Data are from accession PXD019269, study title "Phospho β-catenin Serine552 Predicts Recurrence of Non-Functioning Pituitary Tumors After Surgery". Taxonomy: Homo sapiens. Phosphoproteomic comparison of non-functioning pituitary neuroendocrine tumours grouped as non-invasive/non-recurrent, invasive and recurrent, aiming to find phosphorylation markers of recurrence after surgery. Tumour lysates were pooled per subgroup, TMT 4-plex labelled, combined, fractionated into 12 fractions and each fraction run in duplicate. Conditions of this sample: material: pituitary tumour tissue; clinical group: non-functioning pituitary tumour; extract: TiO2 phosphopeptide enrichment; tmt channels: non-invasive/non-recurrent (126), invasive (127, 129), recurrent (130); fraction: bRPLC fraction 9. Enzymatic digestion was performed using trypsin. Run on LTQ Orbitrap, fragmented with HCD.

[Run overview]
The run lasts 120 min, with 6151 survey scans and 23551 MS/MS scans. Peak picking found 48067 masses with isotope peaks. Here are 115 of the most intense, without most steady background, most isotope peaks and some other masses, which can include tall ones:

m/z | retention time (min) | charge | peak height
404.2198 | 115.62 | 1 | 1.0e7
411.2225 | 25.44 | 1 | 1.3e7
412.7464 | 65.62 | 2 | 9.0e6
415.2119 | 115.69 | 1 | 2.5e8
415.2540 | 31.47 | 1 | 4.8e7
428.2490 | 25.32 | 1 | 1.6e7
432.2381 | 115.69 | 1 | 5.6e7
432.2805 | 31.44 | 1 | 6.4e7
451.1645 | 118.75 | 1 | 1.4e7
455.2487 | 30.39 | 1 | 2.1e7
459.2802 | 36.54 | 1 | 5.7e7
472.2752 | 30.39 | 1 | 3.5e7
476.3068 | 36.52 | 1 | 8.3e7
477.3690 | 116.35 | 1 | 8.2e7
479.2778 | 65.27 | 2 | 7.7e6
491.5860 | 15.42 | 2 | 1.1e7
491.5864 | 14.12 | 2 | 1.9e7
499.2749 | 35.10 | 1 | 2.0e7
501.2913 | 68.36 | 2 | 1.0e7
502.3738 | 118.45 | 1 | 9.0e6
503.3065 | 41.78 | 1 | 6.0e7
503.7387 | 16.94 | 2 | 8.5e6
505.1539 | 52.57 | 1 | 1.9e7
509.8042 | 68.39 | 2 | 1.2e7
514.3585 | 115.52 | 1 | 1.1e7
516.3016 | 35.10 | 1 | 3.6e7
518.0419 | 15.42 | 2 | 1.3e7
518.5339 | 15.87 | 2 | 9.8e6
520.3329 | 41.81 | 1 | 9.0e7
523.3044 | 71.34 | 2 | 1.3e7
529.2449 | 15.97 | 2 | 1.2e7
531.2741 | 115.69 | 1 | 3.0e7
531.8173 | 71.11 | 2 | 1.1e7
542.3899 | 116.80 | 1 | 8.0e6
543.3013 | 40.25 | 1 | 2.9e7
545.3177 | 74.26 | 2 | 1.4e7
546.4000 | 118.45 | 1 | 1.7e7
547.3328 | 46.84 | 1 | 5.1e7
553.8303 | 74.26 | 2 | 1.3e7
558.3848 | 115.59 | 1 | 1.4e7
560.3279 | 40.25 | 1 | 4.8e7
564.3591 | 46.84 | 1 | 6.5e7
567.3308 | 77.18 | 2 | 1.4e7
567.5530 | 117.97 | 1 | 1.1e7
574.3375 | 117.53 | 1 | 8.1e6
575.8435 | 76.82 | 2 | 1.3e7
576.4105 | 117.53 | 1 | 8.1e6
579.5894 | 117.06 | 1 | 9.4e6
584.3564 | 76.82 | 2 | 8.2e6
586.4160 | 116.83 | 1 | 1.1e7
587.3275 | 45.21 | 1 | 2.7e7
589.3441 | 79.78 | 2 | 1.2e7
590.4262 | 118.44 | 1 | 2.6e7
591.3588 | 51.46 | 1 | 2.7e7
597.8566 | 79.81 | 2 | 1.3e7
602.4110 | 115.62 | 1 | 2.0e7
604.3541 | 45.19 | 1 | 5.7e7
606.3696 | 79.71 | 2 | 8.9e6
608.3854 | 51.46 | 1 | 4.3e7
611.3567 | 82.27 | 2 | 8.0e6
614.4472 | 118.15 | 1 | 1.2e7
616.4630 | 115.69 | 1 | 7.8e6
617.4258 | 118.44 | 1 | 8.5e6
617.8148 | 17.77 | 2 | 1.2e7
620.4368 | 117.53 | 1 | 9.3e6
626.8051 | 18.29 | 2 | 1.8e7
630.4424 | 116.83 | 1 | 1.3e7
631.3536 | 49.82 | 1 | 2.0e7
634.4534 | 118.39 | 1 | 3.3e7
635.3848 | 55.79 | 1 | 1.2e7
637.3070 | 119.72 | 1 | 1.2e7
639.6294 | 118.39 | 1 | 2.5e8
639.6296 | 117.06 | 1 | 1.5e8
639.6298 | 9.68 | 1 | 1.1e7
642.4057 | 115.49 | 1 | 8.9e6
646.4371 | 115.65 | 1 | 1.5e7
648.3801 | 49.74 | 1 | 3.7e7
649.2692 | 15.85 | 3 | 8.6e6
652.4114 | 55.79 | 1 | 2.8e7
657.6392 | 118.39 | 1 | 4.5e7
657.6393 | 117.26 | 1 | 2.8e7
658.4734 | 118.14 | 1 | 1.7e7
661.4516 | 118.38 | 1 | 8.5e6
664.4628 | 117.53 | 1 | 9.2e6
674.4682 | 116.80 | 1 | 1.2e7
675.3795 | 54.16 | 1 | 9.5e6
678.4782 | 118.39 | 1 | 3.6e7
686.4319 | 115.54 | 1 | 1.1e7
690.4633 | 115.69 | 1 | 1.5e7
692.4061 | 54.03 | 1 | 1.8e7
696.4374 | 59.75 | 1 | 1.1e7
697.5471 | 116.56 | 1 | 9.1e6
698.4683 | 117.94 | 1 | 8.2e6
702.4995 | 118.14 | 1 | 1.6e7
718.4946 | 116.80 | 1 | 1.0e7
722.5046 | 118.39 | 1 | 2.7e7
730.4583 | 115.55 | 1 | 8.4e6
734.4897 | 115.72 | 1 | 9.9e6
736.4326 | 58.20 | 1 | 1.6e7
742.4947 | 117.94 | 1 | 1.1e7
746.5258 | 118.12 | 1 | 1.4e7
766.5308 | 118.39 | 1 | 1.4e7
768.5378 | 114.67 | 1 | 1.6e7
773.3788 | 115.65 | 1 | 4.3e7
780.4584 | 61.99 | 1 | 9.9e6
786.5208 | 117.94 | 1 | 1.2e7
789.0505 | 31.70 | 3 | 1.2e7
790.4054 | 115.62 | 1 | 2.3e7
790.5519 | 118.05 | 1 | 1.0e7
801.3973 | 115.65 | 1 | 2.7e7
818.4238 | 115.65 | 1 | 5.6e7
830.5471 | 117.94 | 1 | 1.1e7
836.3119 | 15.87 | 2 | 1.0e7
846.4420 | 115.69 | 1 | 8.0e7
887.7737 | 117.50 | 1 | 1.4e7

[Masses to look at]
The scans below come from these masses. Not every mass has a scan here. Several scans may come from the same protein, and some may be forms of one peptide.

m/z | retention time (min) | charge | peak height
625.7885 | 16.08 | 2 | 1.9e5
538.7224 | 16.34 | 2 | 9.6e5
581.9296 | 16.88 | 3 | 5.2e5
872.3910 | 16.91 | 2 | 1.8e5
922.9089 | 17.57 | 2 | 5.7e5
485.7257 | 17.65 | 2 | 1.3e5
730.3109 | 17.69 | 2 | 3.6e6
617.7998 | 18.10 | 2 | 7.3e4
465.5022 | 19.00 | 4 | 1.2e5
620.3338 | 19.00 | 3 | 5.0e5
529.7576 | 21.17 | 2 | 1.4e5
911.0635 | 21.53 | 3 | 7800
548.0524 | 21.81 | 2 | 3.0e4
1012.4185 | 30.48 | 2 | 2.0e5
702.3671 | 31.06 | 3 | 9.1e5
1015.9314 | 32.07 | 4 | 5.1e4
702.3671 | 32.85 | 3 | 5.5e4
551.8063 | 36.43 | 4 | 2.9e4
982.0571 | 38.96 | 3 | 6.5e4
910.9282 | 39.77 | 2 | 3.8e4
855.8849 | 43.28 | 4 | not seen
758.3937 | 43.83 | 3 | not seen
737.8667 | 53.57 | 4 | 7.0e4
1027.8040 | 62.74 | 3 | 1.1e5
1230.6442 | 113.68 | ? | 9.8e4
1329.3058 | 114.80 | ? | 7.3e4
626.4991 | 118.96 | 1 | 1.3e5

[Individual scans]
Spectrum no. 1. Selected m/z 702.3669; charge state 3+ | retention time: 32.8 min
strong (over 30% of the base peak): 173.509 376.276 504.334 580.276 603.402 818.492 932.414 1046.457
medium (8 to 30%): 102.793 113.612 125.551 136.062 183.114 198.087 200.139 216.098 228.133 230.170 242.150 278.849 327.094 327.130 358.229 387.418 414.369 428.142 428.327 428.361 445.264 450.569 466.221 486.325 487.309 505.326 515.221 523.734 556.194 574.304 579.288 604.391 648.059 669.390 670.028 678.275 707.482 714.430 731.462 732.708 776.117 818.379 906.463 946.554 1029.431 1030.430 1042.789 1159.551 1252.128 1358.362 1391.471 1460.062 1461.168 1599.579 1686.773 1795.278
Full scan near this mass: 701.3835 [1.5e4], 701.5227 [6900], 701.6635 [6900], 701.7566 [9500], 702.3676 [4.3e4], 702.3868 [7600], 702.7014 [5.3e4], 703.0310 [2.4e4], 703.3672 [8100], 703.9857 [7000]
Identified fragments:
QS-H2O internal 198.087
NL-CO internal 200.139
QS internal 216.098
NL internal 228.133
cleaved tag 230.170
LQ internal 242.150
b1 358.229
y1 376.276
b2 445.264
y2-H2O 486.325
y2-NH3 487.309
y2 504.334
b3 574.304
y3 603.402
y4-NH3 714.430
y4 731.462
b5 818.379
y5 818.492
b6 932.414
y6 946.554
b7-NH3 1029.431
b7-NH3 M+1 1030.430
b7 1046.457
b8 1159.551
Match: (+229.16)-QSEEN(+0.98)NNLQSQVQK(+229.16) [fairly high]
Protein: Retrotransposon-derived protein PEG10 (PEG10, Q86TG7)

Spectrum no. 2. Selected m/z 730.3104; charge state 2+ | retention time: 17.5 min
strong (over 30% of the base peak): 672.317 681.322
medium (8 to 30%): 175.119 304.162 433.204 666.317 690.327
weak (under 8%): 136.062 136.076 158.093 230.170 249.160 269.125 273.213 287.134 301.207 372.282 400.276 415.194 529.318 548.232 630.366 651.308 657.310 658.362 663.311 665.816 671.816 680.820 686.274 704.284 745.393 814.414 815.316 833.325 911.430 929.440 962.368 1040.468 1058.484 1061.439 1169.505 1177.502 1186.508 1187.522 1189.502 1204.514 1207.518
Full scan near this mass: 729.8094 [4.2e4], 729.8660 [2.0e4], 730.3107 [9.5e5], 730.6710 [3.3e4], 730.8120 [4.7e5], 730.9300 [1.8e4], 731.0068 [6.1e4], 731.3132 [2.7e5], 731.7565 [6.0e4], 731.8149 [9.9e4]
Identified fragments:
y1-NH3 158.093
y1 175.119
cleaved tag 230.170
a1 273.213
y2-NH3 287.134
b1 301.207
y2 304.162
a2 372.282
b2 400.276
y3-H2O 415.194
y3 433.204
b3 529.318
y4 548.232
a4 630.366
b4 658.362
precursor-H3PO4(2+) 681.322
y6-H3PO4 704.284
b5 745.393
b6-H3PO4 814.414
y7-H3PO4 833.325
b7-H3PO4 929.440
y8-H3PO4 962.368
b8-H3PO4 1058.484
y9-H3PO4 1061.439
b9-H3PO4 1187.522
Match: (+229.16)-AVEESS(+79.97)DEER [fairly high]
Protein: HIRA-interacting protein 3 (HIRIP3, Q9BW71)

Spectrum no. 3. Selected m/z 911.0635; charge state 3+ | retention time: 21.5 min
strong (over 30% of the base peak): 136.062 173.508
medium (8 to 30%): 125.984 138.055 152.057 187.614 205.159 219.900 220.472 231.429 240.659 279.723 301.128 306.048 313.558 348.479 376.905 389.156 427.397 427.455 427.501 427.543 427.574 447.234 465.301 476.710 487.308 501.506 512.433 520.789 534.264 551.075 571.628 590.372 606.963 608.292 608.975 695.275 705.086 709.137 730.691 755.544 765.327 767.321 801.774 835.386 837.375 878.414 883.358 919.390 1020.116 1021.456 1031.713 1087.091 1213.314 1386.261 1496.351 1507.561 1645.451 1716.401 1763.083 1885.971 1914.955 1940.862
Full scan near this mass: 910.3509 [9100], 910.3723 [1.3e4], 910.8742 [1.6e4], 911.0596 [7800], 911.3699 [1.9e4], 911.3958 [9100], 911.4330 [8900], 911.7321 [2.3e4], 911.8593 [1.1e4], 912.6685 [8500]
Identified fragments:
y4 447.234
y5 534.264
b5 765.327
y8 835.386
b6 878.414
y10 1021.456
Match: (+229.16)-GTM(+15.99)DDISQEEGSSQGEDSVSGSQR [fairly high]
Protein: Structural maintenance of chromosomes protein 1A (SMC1A, Q14683)

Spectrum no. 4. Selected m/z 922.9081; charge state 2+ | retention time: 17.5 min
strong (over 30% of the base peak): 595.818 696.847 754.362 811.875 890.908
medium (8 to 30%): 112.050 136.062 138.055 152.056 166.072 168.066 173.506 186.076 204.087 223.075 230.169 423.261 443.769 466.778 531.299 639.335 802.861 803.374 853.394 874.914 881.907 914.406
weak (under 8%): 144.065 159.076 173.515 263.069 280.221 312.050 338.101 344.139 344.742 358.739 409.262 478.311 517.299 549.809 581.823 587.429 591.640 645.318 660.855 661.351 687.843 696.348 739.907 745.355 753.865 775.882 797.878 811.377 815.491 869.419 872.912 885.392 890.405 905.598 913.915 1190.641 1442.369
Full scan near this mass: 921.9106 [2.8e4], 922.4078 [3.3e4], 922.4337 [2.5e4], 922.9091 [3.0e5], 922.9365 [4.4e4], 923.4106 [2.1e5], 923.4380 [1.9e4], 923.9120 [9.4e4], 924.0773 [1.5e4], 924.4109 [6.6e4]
Identified fragments:
y2-CH4SO 159.076
y2 223.075
cleaved tag 230.169
DM(+15.99) internal 263.069
y3 338.101
b1 587.429
b6(2+) 595.818
b7(2+) 639.335
b8-H2O(2+) 687.843
b8(2+) 696.847
b9-H2O(2+) 745.355
b9(2+) 754.362
b10(2+) 811.875
b11(2+) 885.392
precursor-CH4SO(2+) 890.908
Match: (+229.16)-K(+229.16)EESEESDDDM(+15.99)G [high]
Protein: Large ribosomal subunit protein P2 (RPLP2, P05387) (or a close relative)

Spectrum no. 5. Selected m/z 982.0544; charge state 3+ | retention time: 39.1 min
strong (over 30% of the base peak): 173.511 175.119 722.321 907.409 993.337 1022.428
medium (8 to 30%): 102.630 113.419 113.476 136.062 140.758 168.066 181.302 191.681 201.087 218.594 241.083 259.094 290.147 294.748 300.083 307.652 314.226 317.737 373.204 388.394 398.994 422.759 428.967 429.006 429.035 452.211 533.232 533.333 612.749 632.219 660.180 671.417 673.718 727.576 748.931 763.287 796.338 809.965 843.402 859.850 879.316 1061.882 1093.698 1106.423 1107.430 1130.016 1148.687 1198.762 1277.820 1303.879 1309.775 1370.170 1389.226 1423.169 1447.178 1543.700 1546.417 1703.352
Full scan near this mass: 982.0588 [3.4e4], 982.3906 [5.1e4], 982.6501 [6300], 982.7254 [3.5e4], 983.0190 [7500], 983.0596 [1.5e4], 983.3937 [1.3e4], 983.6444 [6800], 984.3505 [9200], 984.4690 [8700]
Identified fragments:
y1 175.119
y2 290.147
y4 533.232
b4 722.321
y6 763.287
b7-CH4SO 843.402
b7 907.409
y8 993.337
b8 1022.428
y9 1106.423
y9 M+1 1107.430
Match: (+229.16)-M(+15.99)ESEGGADDSAEEGDLLDDDDNEDR [fairly high]
Protein: Heterogeneous nuclear ribonucleoproteins C1/C2 (HNRNPC, P07910)

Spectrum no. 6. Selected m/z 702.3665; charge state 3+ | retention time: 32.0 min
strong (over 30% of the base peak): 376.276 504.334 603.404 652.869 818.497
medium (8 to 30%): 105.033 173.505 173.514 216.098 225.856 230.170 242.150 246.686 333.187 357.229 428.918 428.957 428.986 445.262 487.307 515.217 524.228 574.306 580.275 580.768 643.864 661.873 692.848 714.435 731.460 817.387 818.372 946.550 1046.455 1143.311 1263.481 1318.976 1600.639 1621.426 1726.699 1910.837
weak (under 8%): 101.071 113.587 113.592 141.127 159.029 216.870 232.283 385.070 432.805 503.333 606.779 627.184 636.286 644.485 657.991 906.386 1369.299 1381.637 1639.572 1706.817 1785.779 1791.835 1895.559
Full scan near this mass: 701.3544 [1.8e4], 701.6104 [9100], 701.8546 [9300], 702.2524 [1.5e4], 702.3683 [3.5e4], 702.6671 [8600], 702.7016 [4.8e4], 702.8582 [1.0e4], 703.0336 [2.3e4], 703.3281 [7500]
Same precursor as scan 1. Shared peaks include that scan's b5, b7, y1, y2, y3, y4, y5 and y6.
Identified fragments:
Q immonium 101.071
cleaved tag 230.170
y1 376.276
b2 445.262
y2-NH3 487.307
y2 504.334
b3 574.306
y3 603.404
y4-NH3 714.435
y4 731.460
b5 818.372
y5 818.497
y6 946.550
b7 1046.455
Match: (+229.16)-QSEEN(+0.98)NNLQSQVQK(+229.16) [low] / (+229.16)-QSEENN(+0.98)NLQSQVQK(+229.16) [very low] / (+229.16)-QSEENNN(+0.98)LQSQVQK(+229.16) [very low]
Same sequence; the site is what is uncertain.
Protein: Retrotransposon-derived protein PEG10 (PEG10, Q86TG7)

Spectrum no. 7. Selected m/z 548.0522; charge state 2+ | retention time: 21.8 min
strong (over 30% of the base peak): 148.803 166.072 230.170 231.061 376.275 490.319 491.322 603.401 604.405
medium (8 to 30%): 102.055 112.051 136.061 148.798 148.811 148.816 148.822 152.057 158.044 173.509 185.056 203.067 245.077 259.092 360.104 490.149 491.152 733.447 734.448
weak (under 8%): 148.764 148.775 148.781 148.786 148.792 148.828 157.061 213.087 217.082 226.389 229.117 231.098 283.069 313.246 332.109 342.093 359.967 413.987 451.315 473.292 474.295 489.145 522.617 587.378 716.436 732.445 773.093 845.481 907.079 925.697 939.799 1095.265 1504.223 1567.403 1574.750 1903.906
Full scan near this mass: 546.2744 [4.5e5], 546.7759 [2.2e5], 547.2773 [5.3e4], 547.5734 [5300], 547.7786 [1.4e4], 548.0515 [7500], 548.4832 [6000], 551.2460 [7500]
Identified fragments: no assignments
Match: unassigned

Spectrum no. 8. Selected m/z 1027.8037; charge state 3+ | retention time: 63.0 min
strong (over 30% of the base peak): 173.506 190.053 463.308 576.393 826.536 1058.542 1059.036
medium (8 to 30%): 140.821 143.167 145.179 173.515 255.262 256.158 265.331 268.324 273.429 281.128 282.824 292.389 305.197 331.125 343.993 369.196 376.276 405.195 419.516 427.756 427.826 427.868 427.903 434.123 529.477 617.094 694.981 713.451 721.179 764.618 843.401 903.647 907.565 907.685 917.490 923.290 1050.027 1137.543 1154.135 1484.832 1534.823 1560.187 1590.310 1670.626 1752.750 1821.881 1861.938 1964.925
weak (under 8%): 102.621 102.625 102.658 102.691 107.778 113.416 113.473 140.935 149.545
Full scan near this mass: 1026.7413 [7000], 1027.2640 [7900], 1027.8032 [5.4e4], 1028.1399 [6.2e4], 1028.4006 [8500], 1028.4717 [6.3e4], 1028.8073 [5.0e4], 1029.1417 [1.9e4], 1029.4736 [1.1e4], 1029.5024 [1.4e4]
Identified fragments:
b1 190.053
DSQ internal 331.125
y1 376.276
b3 434.123
y2 463.308
y3 576.393
y4 713.451
y5 826.536
y18-NH3(2+) 1050.027
y18(2+) 1058.542
y18(2+) M+1 1059.036
Match: (+42.01)-M(+15.99)EDSQETSPSSNNSSEELSSALHLSK(+229.16) [fairly high]
Protein: N-terminal EF-hand calcium-binding protein 1 (NECAB1, Q8N987)

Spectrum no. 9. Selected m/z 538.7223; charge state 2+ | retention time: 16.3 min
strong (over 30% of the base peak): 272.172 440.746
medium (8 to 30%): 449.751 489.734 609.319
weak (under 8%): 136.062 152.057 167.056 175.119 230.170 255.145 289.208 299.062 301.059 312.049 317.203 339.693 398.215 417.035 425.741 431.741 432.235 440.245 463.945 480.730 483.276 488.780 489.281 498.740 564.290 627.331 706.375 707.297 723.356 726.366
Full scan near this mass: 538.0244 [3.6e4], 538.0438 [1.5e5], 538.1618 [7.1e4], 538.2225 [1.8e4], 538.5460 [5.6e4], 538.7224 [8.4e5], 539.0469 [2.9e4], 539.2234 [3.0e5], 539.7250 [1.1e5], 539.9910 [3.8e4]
Identified fragments:
y1 175.119
cleaved tag 230.170
y2-NH3 255.145
y2 272.172
a1 289.208
b1 317.203
y4-H3PO4 398.215
b3-H3PO4 483.276
precursor-H3PO4(2+) 489.734
b5-H3PO4 707.297
Match: (+229.16)-SPS(+79.97)GS(+79.97)PR [fairly high] / (+229.16)-S(+79.97)PSGS(+79.97)PR [very low]
Same sequence; the site is what is uncertain.
Protein: Serine/arginine-rich splicing factor 7 (SRSF7, Q16629)

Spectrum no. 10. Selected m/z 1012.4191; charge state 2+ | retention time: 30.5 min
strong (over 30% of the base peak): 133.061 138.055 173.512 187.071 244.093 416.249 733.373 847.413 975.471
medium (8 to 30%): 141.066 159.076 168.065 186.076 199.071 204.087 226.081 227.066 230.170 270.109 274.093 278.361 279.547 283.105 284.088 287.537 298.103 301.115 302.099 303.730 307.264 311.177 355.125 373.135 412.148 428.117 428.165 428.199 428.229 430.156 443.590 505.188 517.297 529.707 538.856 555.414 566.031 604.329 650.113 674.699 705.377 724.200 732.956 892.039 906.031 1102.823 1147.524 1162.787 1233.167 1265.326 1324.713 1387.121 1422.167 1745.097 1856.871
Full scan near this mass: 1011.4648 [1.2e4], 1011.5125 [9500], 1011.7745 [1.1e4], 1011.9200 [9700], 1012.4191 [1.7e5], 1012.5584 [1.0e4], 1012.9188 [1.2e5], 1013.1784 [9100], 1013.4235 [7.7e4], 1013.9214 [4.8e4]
Identified fragments:
y1 133.061
cleaved tag 230.170
y2-H2O 244.093
y3-H2O 301.115
y3-NH3 302.099
EGDA internal 373.135
b1 416.249
y4-H2O 430.156
y5 505.188
b2 517.297
b3 604.329
a4 705.377
b4 733.373
b5 847.413
b6 975.471
b8 1147.524
Match: (+229.16)-WTSENQGDEGDAGEGEN [high]
Protein: 14-3-3 protein beta/alpha (YWHAB, P31946)

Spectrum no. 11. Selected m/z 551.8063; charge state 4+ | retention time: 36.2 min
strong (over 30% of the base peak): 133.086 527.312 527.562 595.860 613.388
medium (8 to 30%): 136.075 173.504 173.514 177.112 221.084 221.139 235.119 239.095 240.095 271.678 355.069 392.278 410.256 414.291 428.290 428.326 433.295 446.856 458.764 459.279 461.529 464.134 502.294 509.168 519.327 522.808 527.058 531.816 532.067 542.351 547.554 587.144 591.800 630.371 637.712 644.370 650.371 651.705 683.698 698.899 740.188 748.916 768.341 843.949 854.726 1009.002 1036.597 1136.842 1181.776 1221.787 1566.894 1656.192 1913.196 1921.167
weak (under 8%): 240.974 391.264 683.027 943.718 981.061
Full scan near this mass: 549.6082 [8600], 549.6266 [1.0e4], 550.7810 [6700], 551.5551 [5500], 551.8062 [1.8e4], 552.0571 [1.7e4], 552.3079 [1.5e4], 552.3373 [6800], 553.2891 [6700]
Identified fragments:
b2 414.291
y2 433.295
b7-H3PO4(2+) 458.764
precursor-H3PO4(4+) 527.312
precursor-H3PO4(4+) M+1 527.562
b3 542.351
precursor-NH3(4+) 547.554
y7(2+) 595.860
b4 613.388
y8-H3PO4(2+) 630.371
y9-H3PO4(2+) 698.899
Match: (+229.16)-ALQAPHS(+79.97)PSK(+229.16)TDGK(+229.16) [high]
Protein: Pre-B-cell leukemia transcription factor-interacting protein 1 (PBXIP1, Q96AQ6)

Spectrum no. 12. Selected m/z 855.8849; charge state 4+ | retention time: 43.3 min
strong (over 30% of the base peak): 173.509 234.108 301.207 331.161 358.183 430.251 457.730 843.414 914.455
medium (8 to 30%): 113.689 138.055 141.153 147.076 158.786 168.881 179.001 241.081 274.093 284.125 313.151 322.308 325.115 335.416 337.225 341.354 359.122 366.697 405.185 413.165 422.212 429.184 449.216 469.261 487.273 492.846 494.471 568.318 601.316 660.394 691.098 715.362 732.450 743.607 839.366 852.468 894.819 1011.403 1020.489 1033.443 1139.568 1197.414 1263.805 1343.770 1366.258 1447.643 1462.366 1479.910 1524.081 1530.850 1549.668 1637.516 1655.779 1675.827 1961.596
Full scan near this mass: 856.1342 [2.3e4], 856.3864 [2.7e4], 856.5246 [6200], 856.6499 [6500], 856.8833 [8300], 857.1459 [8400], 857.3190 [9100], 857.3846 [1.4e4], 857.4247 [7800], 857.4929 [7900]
Identified fragments:
y1 147.076
y2 234.108
PGE internal 284.125
b1 301.207
y3-H2O 313.151
y3 331.161
PGEE internal 413.165
b2 430.251
b3-H2O 469.261
b3 487.273
b4 601.316
b5 715.362
b6 843.414
b7 914.455
Match: (+229.16)-AEGNNQAPGEEEEEEEEATNTHPPASLPSQ [fairly high]
Protein: Chromogranin-A (CHGA, P10645)

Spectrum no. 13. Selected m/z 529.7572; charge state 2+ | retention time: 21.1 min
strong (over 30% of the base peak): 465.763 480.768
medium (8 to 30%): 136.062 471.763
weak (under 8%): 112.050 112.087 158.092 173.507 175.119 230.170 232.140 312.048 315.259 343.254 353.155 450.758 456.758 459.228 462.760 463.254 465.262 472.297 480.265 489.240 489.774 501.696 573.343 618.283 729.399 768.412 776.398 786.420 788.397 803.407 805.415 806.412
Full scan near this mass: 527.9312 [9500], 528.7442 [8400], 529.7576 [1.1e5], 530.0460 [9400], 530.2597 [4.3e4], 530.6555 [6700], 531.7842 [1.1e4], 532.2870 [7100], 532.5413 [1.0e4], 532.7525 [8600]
Identified fragments:
R-NH3 immonium 112.087
y1-NH3 158.092
y1 175.119
cleaved tag 230.170
y2 232.140
a1 315.259
b1 343.254
b2 472.297
precursor-H3PO4(2+) 480.768
y5-H3PO4 489.240
b3 573.343
y6-H3PO4 618.283
b5-H3PO4 729.399
b6-H3PO4 786.420
Match: (+229.16)-LETSS(+79.97)GR [medium] / (+229.16)-LETS(+79.97)SGR [very low]
Same sequence; the site is what is uncertain.
Protein: Peptidyl-glycine alpha-amidating monooxygenase (PAM, P19021)

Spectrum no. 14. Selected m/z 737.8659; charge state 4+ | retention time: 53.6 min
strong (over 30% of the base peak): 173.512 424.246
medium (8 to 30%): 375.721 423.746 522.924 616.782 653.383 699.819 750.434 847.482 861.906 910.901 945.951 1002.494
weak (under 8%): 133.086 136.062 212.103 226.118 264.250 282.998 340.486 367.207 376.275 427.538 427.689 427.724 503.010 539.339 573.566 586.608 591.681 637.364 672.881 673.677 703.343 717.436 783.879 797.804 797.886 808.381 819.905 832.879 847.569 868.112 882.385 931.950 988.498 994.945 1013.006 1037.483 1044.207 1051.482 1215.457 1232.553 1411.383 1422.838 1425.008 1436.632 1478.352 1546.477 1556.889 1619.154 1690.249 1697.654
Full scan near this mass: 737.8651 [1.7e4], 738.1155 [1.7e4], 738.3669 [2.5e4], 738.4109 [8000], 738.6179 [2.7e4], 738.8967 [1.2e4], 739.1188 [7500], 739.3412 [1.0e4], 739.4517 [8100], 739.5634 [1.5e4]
Identified fragments:
PN internal 212.103
AGP internal 226.118
y4-NH3(2+) 367.207
y4(2+) 375.721
y1 376.275
y5(2+) 424.246
y2 539.339
b9(2+) 616.782
y3 653.383
b11-H3PO4(2+) 699.819
b5 703.343
y4 750.434
b13-H3PO4(2+) 797.886
y5 847.482
b15-H3PO4(2+) 861.906
b14(2+) 882.385
b15(2+) 910.901
b17-H3PO4(2+) 945.951
b17(2+) 994.945
b18-H3PO4(2+) 1002.494
b18(2+) 1051.482
b9 1232.553
Match: (+229.16)-GTAEDEERDPS(+79.97)PVAGPALPPNYK(+229.16) [high]
Protein: GPALPP motifs-containing protein 1 (GPALPP1, Q8IXQ4)

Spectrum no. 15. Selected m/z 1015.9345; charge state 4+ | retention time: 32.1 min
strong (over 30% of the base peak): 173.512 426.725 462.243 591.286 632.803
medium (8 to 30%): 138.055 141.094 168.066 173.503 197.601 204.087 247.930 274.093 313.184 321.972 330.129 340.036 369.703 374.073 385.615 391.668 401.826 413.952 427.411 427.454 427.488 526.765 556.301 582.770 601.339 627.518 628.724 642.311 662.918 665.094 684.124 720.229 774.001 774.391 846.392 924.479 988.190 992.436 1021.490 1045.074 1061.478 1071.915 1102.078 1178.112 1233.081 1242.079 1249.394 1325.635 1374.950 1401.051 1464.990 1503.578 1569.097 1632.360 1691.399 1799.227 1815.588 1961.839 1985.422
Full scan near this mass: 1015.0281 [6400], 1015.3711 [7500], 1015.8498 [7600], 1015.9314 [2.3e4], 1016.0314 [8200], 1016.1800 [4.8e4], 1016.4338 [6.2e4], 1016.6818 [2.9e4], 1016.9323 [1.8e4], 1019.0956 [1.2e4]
Identified fragments:
AEE internal 330.129
b4(2+) 369.703
b5(2+) 426.725
b6(2+) 462.243
b7(2+) 526.765
b8-NH3(2+) 582.770
b8(2+) 591.286
b3 601.339
b9-H2O(2+) 632.803
y7 846.392
Match: (+229.16)-ELEHNAEETY(+79.97)GENDENTDDK(+229.16)NNDGEEQEVR [low] / (+229.16)-ELEHNAEET(+79.97)YGENDENTDDK(+229.16)NNDGEEQEVR [very low]
Same sequence; the site is what is uncertain.
Protein: Golgi integral membrane protein 4 (GOLIM4, O00461), if the peptide is right

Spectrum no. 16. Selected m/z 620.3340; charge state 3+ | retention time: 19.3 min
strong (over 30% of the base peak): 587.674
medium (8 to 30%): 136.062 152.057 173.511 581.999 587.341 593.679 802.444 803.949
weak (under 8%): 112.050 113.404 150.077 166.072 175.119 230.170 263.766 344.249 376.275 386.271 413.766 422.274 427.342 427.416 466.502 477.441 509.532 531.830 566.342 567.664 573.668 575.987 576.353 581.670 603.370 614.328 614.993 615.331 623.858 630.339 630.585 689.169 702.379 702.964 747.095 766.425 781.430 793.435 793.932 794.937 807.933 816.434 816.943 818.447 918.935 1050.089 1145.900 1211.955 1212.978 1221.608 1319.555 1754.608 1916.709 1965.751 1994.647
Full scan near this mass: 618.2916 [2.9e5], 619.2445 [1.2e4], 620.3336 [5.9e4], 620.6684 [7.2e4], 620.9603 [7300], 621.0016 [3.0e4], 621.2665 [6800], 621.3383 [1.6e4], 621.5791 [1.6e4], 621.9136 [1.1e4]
Identified fragments:
cleaved tag 230.170
y1 376.275
b1 386.271
y5(2+) 531.830
y6-H3PO4(2+) 566.342
y3 576.353
precursor-H3PO4(3+) 587.674
precursor-H2O(3+) 614.328
y6(2+) 615.331
y7-H3PO4(2+) 623.858
b3 630.339
Match: (+229.16)-REDS(+79.97)K(+229.16)EAEK(+229.16) [high]
Protein: Chromogranin-A (CHGA, P10645)

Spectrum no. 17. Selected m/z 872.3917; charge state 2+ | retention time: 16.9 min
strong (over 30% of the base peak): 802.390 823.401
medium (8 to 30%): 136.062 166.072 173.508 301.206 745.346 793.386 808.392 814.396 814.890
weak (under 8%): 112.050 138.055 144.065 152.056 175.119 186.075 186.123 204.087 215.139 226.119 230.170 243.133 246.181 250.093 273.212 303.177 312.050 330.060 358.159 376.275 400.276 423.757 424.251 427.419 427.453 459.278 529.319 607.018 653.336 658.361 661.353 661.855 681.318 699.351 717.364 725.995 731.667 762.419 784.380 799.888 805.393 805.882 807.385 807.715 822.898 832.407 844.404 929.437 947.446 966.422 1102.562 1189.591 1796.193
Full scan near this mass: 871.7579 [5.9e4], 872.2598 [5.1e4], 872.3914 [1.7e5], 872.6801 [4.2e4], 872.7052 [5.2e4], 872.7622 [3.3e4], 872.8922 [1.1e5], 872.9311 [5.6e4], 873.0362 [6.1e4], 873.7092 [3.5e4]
Against scan 2, the neutral mass is about 284.16 Da heavier. The peaks in common include scan 2's b1, b2, b3, b4 and y1. Shifted by that mass: that scan's y3 to 717.364 (y5 here).
Identified fragments:
y1 175.119
cleaved tag 230.170
a1 273.212
b1 301.206
y2 303.177
VEE internal 358.159
b2 400.276
y3 459.278
b3 529.319
b4 658.361
y5-H2O 699.351
y5 717.364
precursor-H3PO4(2+) 823.401
b7-H3PO4 929.437
Match: (+229.16)-AVEESS(+79.97)DEERQR [low] / (+229.16)-AVEES(+79.97)SDEERQR [low]
Same sequence; the site is what is uncertain.
Protein: HIRA-interacting protein 3 (HIRIP3, Q9BW71)

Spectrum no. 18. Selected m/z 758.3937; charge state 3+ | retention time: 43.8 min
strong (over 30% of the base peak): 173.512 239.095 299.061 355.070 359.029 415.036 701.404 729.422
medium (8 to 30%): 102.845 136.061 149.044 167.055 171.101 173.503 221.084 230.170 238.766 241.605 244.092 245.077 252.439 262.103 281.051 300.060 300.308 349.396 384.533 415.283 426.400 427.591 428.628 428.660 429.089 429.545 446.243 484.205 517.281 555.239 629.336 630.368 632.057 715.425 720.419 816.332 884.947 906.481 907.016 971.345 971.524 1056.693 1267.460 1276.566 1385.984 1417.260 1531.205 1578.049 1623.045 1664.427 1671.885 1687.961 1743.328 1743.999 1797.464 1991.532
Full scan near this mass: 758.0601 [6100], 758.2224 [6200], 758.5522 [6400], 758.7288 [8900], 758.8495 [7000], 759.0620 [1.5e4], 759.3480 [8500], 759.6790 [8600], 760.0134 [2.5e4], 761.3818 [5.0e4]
Identified fragments:
cleaved tag 230.170
y2-H2O 244.092
y2-NH3 245.077
y2 262.103
b2 446.243
PGAEE internal 484.205
b3 517.281
PGAEEA internal 555.239
b4 630.368
b5 701.404
b11-H2O(2+) 720.419
b11(2+) 729.422
y8 816.332
b15(2+) 906.481
Match: (+229.16)-SEALAVDGAGK(+229.16)PGAEEAQD [fairly high]
Protein: Chromogranin-A (CHGA, P10645)

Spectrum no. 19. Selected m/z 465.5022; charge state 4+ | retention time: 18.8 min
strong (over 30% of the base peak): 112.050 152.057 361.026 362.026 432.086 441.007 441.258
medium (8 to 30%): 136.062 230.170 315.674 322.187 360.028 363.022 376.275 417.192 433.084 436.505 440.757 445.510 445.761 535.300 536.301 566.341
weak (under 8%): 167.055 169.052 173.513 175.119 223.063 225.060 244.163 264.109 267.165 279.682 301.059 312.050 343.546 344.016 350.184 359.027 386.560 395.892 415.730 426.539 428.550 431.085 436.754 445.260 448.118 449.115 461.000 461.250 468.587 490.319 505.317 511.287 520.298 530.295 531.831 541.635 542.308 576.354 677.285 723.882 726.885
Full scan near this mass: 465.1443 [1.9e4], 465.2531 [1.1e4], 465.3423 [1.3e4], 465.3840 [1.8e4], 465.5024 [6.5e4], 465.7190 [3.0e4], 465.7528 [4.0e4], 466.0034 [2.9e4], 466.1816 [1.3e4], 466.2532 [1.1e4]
Same neutral mass as scan 16, at another charge and at about the same time. Shared peaks include scan 16's y1, y3 and y5(2+).
Identified fragments:
cleaved tag 230.170
b3(2+) 315.674
b4-H3PO4(2+) 350.184
y1 376.275
b6(3+) 428.550
precursor-H3PO4(4+) 441.007
precursor-H3PO4(4+) M+1 441.258
precursor-H2O(4+) 461.000
precursor-NH3(4+) 461.250
y2 505.317
y5(2+) 531.831
y6-H3PO4(2+) 566.341
y3 576.354
Match: (+229.16)-REDS(+79.97)K(+229.16)EAEK(+229.16) [high]
Protein: Chromogranin-A (CHGA, P10645)

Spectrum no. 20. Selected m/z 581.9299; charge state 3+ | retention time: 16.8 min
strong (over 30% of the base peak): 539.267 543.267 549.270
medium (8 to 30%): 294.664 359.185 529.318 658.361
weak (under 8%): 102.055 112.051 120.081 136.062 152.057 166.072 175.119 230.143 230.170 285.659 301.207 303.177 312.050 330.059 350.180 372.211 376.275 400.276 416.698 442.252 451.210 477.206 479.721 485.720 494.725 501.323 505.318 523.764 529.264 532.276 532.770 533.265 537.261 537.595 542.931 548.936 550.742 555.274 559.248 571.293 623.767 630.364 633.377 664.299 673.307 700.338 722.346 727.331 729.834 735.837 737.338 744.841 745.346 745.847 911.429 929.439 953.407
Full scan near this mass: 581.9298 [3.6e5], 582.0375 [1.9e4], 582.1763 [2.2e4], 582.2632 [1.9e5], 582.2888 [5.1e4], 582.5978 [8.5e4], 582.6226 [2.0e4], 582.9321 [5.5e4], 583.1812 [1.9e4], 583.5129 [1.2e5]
Compared with scan 2, the neutral mass is about 284.16 Da heavier. Recurring here: that scan's b1, b2, b3, b4 and y1.
Identified fragments:
E immonium 102.055
y1 175.119
y3(2+) 230.143
cleaved tag 230.170
y4-H2O(2+) 285.659
y4(2+) 294.664
b1 301.207
y2 303.177
y5-H2O(2+) 350.180
y5(2+) 359.185
b2 400.276
y6(2+) 416.698
y3-NH3 442.252
y7-H3PO4(2+) 451.210
y8-H3PO4(2+) 494.725
a3 501.323
b3 529.318
precursor-H3PO4(3+) 549.270
y9-H3PO4(2+) 559.248
y4-NH3 571.293
y10-H3PO4(2+) 623.767
a4 630.364
b4 658.361
y11-H3PO4(2+) 673.307
y5-NH3 700.338
b7-H3PO4 929.439
Match: (+229.16)-AVEESS(+79.97)DEERQR [fairly high] / (+229.16)-AVEES(+79.97)SDEERQR [very low]
Same sequence; the site is what is uncertain.
Protein: HIRA-interacting protein 3 (HIRIP3, Q9BW71)

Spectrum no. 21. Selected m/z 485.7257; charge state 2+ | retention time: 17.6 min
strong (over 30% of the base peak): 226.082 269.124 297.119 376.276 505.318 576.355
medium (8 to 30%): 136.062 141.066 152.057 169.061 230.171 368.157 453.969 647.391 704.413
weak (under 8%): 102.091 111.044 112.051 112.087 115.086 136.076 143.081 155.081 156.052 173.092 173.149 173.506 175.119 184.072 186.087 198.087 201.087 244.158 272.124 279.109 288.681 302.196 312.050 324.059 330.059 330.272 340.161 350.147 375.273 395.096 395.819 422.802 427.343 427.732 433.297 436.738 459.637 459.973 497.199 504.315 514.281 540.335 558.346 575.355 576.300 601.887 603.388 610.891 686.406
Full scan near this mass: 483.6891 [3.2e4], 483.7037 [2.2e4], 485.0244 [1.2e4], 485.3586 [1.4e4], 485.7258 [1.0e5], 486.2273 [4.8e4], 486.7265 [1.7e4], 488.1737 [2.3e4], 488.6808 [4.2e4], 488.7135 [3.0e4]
Identified fragments:
AA-CO internal 115.086
AA internal 143.081
b2-H3PO4 169.061
AE-CO internal 173.092
GGA internal 186.087
AE internal 201.087
b3-H3PO4 226.082
cleaved tag 230.171
AAE internal 272.124
b4-H3PO4 297.119
b3 324.059
b5-H3PO4 368.157
y1 376.276
b4 395.096
precursor-H3PO4(2+) 436.738
b6-H3PO4 497.199
y2 505.318
y3-H2O 558.346
y3 576.355
y4 647.391
y5-H2O 686.406
y5 704.413
Match: (+42.01)-S(+79.97)GGAAEK(+229.16) [high]
Protein: Serine/threonine-protein kinase WNK1 (WNK1, Q9H4A3)

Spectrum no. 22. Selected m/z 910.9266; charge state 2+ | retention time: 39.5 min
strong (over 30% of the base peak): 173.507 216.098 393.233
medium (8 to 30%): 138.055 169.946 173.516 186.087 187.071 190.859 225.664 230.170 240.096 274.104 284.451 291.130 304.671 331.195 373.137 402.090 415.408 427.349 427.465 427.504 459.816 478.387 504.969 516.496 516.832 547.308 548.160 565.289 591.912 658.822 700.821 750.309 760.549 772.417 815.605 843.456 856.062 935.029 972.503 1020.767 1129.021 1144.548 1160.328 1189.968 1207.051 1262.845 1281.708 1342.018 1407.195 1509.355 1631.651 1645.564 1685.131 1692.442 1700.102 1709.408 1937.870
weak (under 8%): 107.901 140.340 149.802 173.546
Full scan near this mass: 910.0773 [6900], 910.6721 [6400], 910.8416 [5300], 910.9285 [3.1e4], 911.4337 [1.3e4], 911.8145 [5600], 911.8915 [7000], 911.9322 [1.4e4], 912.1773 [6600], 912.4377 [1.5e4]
Identified fragments:
y2-H2O 186.087
y2-NH3 187.071
cleaved tag 230.170
y3-NH3 274.104
y3 291.130
b1 393.233
b3 547.308
b5 772.417
b6 843.456
b7 972.503
b9 1144.548
Match: (+229.16)-YPGPQAEGDSEGLSQG [fairly high]
Protein: Chromogranin-A (CHGA, P10645)

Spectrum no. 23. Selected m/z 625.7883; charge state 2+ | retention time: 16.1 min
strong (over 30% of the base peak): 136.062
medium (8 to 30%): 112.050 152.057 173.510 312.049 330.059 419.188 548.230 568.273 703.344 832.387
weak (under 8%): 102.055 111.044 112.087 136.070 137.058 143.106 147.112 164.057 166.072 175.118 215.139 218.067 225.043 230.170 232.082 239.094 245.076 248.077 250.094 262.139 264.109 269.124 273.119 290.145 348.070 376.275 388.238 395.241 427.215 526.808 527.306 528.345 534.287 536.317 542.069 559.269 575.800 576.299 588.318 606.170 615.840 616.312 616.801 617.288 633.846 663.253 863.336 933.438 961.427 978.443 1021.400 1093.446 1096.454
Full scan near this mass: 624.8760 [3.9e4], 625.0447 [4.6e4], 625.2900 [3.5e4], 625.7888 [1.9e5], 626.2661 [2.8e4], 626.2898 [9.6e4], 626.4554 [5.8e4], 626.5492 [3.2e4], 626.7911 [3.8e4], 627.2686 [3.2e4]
Identified fragments:
E immonium 102.055
R-NH3 immonium 112.087
cleaved tag 230.170
y2-NH3 273.119
y2 290.145
b2 388.238
y3 419.188
y4 548.230
b8(2+) 559.269
b4 588.318
y5 663.253
b5 703.344
b6 832.387
y7 863.336
a7 933.438
b7 961.427
Match: (+229.16)-GTAEDEERD [high]
Protein: GPALPP motifs-containing protein 1 (GPALPP1, Q8IXQ4)

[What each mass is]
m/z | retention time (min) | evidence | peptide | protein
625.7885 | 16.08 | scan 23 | (+229.16)-GTAEDEERD | GPALPP1
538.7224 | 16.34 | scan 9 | (+229.16)-SPS(+79.97)GS(+79.97)PR (site uncertain) | SRSF7
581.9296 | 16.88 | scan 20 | (+229.16)-AVEESS(+79.97)DEERQR (site uncertain) | HIRIP3
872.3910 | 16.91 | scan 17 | (+229.16)-AVEESS(+79.97)DEERQR (site uncertain) | HIRIP3
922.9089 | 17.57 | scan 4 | (+229.16)-K(+229.16)EESEESDDDM(+15.99)G | RPLP2 (or a close relative)
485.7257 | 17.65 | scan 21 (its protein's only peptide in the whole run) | (+42.01)-S(+79.97)GGAAEK(+229.16) | WNK1 (rests on one peptide)
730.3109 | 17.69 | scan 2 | (+229.16)-AVEESS(+79.97)DEER | HIRIP3
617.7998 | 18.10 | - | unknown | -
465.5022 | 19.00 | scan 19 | (+229.16)-REDS(+79.97)K(+229.16)EAEK(+229.16) | CHGA
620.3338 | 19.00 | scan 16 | (+229.16)-REDS(+79.97)K(+229.16)EAEK(+229.16) | CHGA
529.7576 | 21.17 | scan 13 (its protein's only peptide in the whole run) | (+229.16)-LETSS(+79.97)GR (site uncertain) | PAM (rests on one peptide)
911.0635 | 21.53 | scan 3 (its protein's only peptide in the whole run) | (+229.16)-GTM(+15.99)DDISQEEGSSQGEDSVSGSQR | SMC1A (rests on one peptide)
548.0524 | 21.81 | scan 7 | unknown | -
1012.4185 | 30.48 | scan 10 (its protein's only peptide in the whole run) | (+229.16)-WTSENQGDEGDAGEGEN | YWHAB (rests on one peptide)
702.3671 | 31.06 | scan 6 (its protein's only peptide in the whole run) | (+229.16)-QSEEN(+0.98)NNLQSQVQK(+229.16) (site uncertain) | PEG10 (rests on one peptide)
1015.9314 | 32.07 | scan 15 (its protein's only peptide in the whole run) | (+229.16)-ELEHNAEETY(+79.97)GENDENTDDK(+229.16)NNDGEEQEVR (only a guess) | GOLIM4, if the peptide is right (rests on one peptide)
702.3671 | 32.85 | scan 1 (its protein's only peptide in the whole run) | (+229.16)-QSEEN(+0.98)NNLQSQVQK(+229.16) | PEG10 (rests on one peptide)
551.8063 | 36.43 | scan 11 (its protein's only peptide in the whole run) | (+229.16)-ALQAPHS(+79.97)PSK(+229.16)TDGK(+229.16) | PBXIP1 (rests on one peptide)
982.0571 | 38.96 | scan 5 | (+229.16)-M(+15.99)ESEGGADDSAEEGDLLDDDDNEDR | HNRNPC
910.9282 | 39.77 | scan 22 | (+229.16)-YPGPQAEGDSEGLSQG | CHGA
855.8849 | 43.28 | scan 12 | (+229.16)-AEGNNQAPGEEEEEEEEATNTHPPASLPSQ | CHGA
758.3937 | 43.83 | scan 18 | (+229.16)-SEALAVDGAGK(+229.16)PGAEEAQD | CHGA
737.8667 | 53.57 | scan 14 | (+229.16)-GTAEDEERDPS(+79.97)PVAGPALPPNYK(+229.16) | GPALPP1
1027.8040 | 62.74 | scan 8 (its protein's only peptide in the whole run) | (+42.01)-M(+15.99)EDSQETSPSSNNSSEELSSALHLSK(+229.16) | NECAB1 (rests on one peptide)
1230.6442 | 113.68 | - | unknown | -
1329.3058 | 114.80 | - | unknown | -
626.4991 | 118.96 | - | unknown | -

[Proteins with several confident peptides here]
- Scans 2, 17 and 20: 2 peptides of HIRA-interacting protein 3 (HIRIP3, Q9BW71). These scans cover residues 138-149 of its 556 residues.
- Scans 12, 16, 18, 19 and 22: 4 peptides of Chromogranin-A (CHGA, P10645). These scans cover residues 133-141, 163-192, 194-209 and 272-290 of its 457 residues.
- Scans 14 and 23: 2 peptides of GPALPP motifs-containing protein 1 (GPALPP1, Q8IXQ4). These scans cover residues 18-40 of its 340 residues.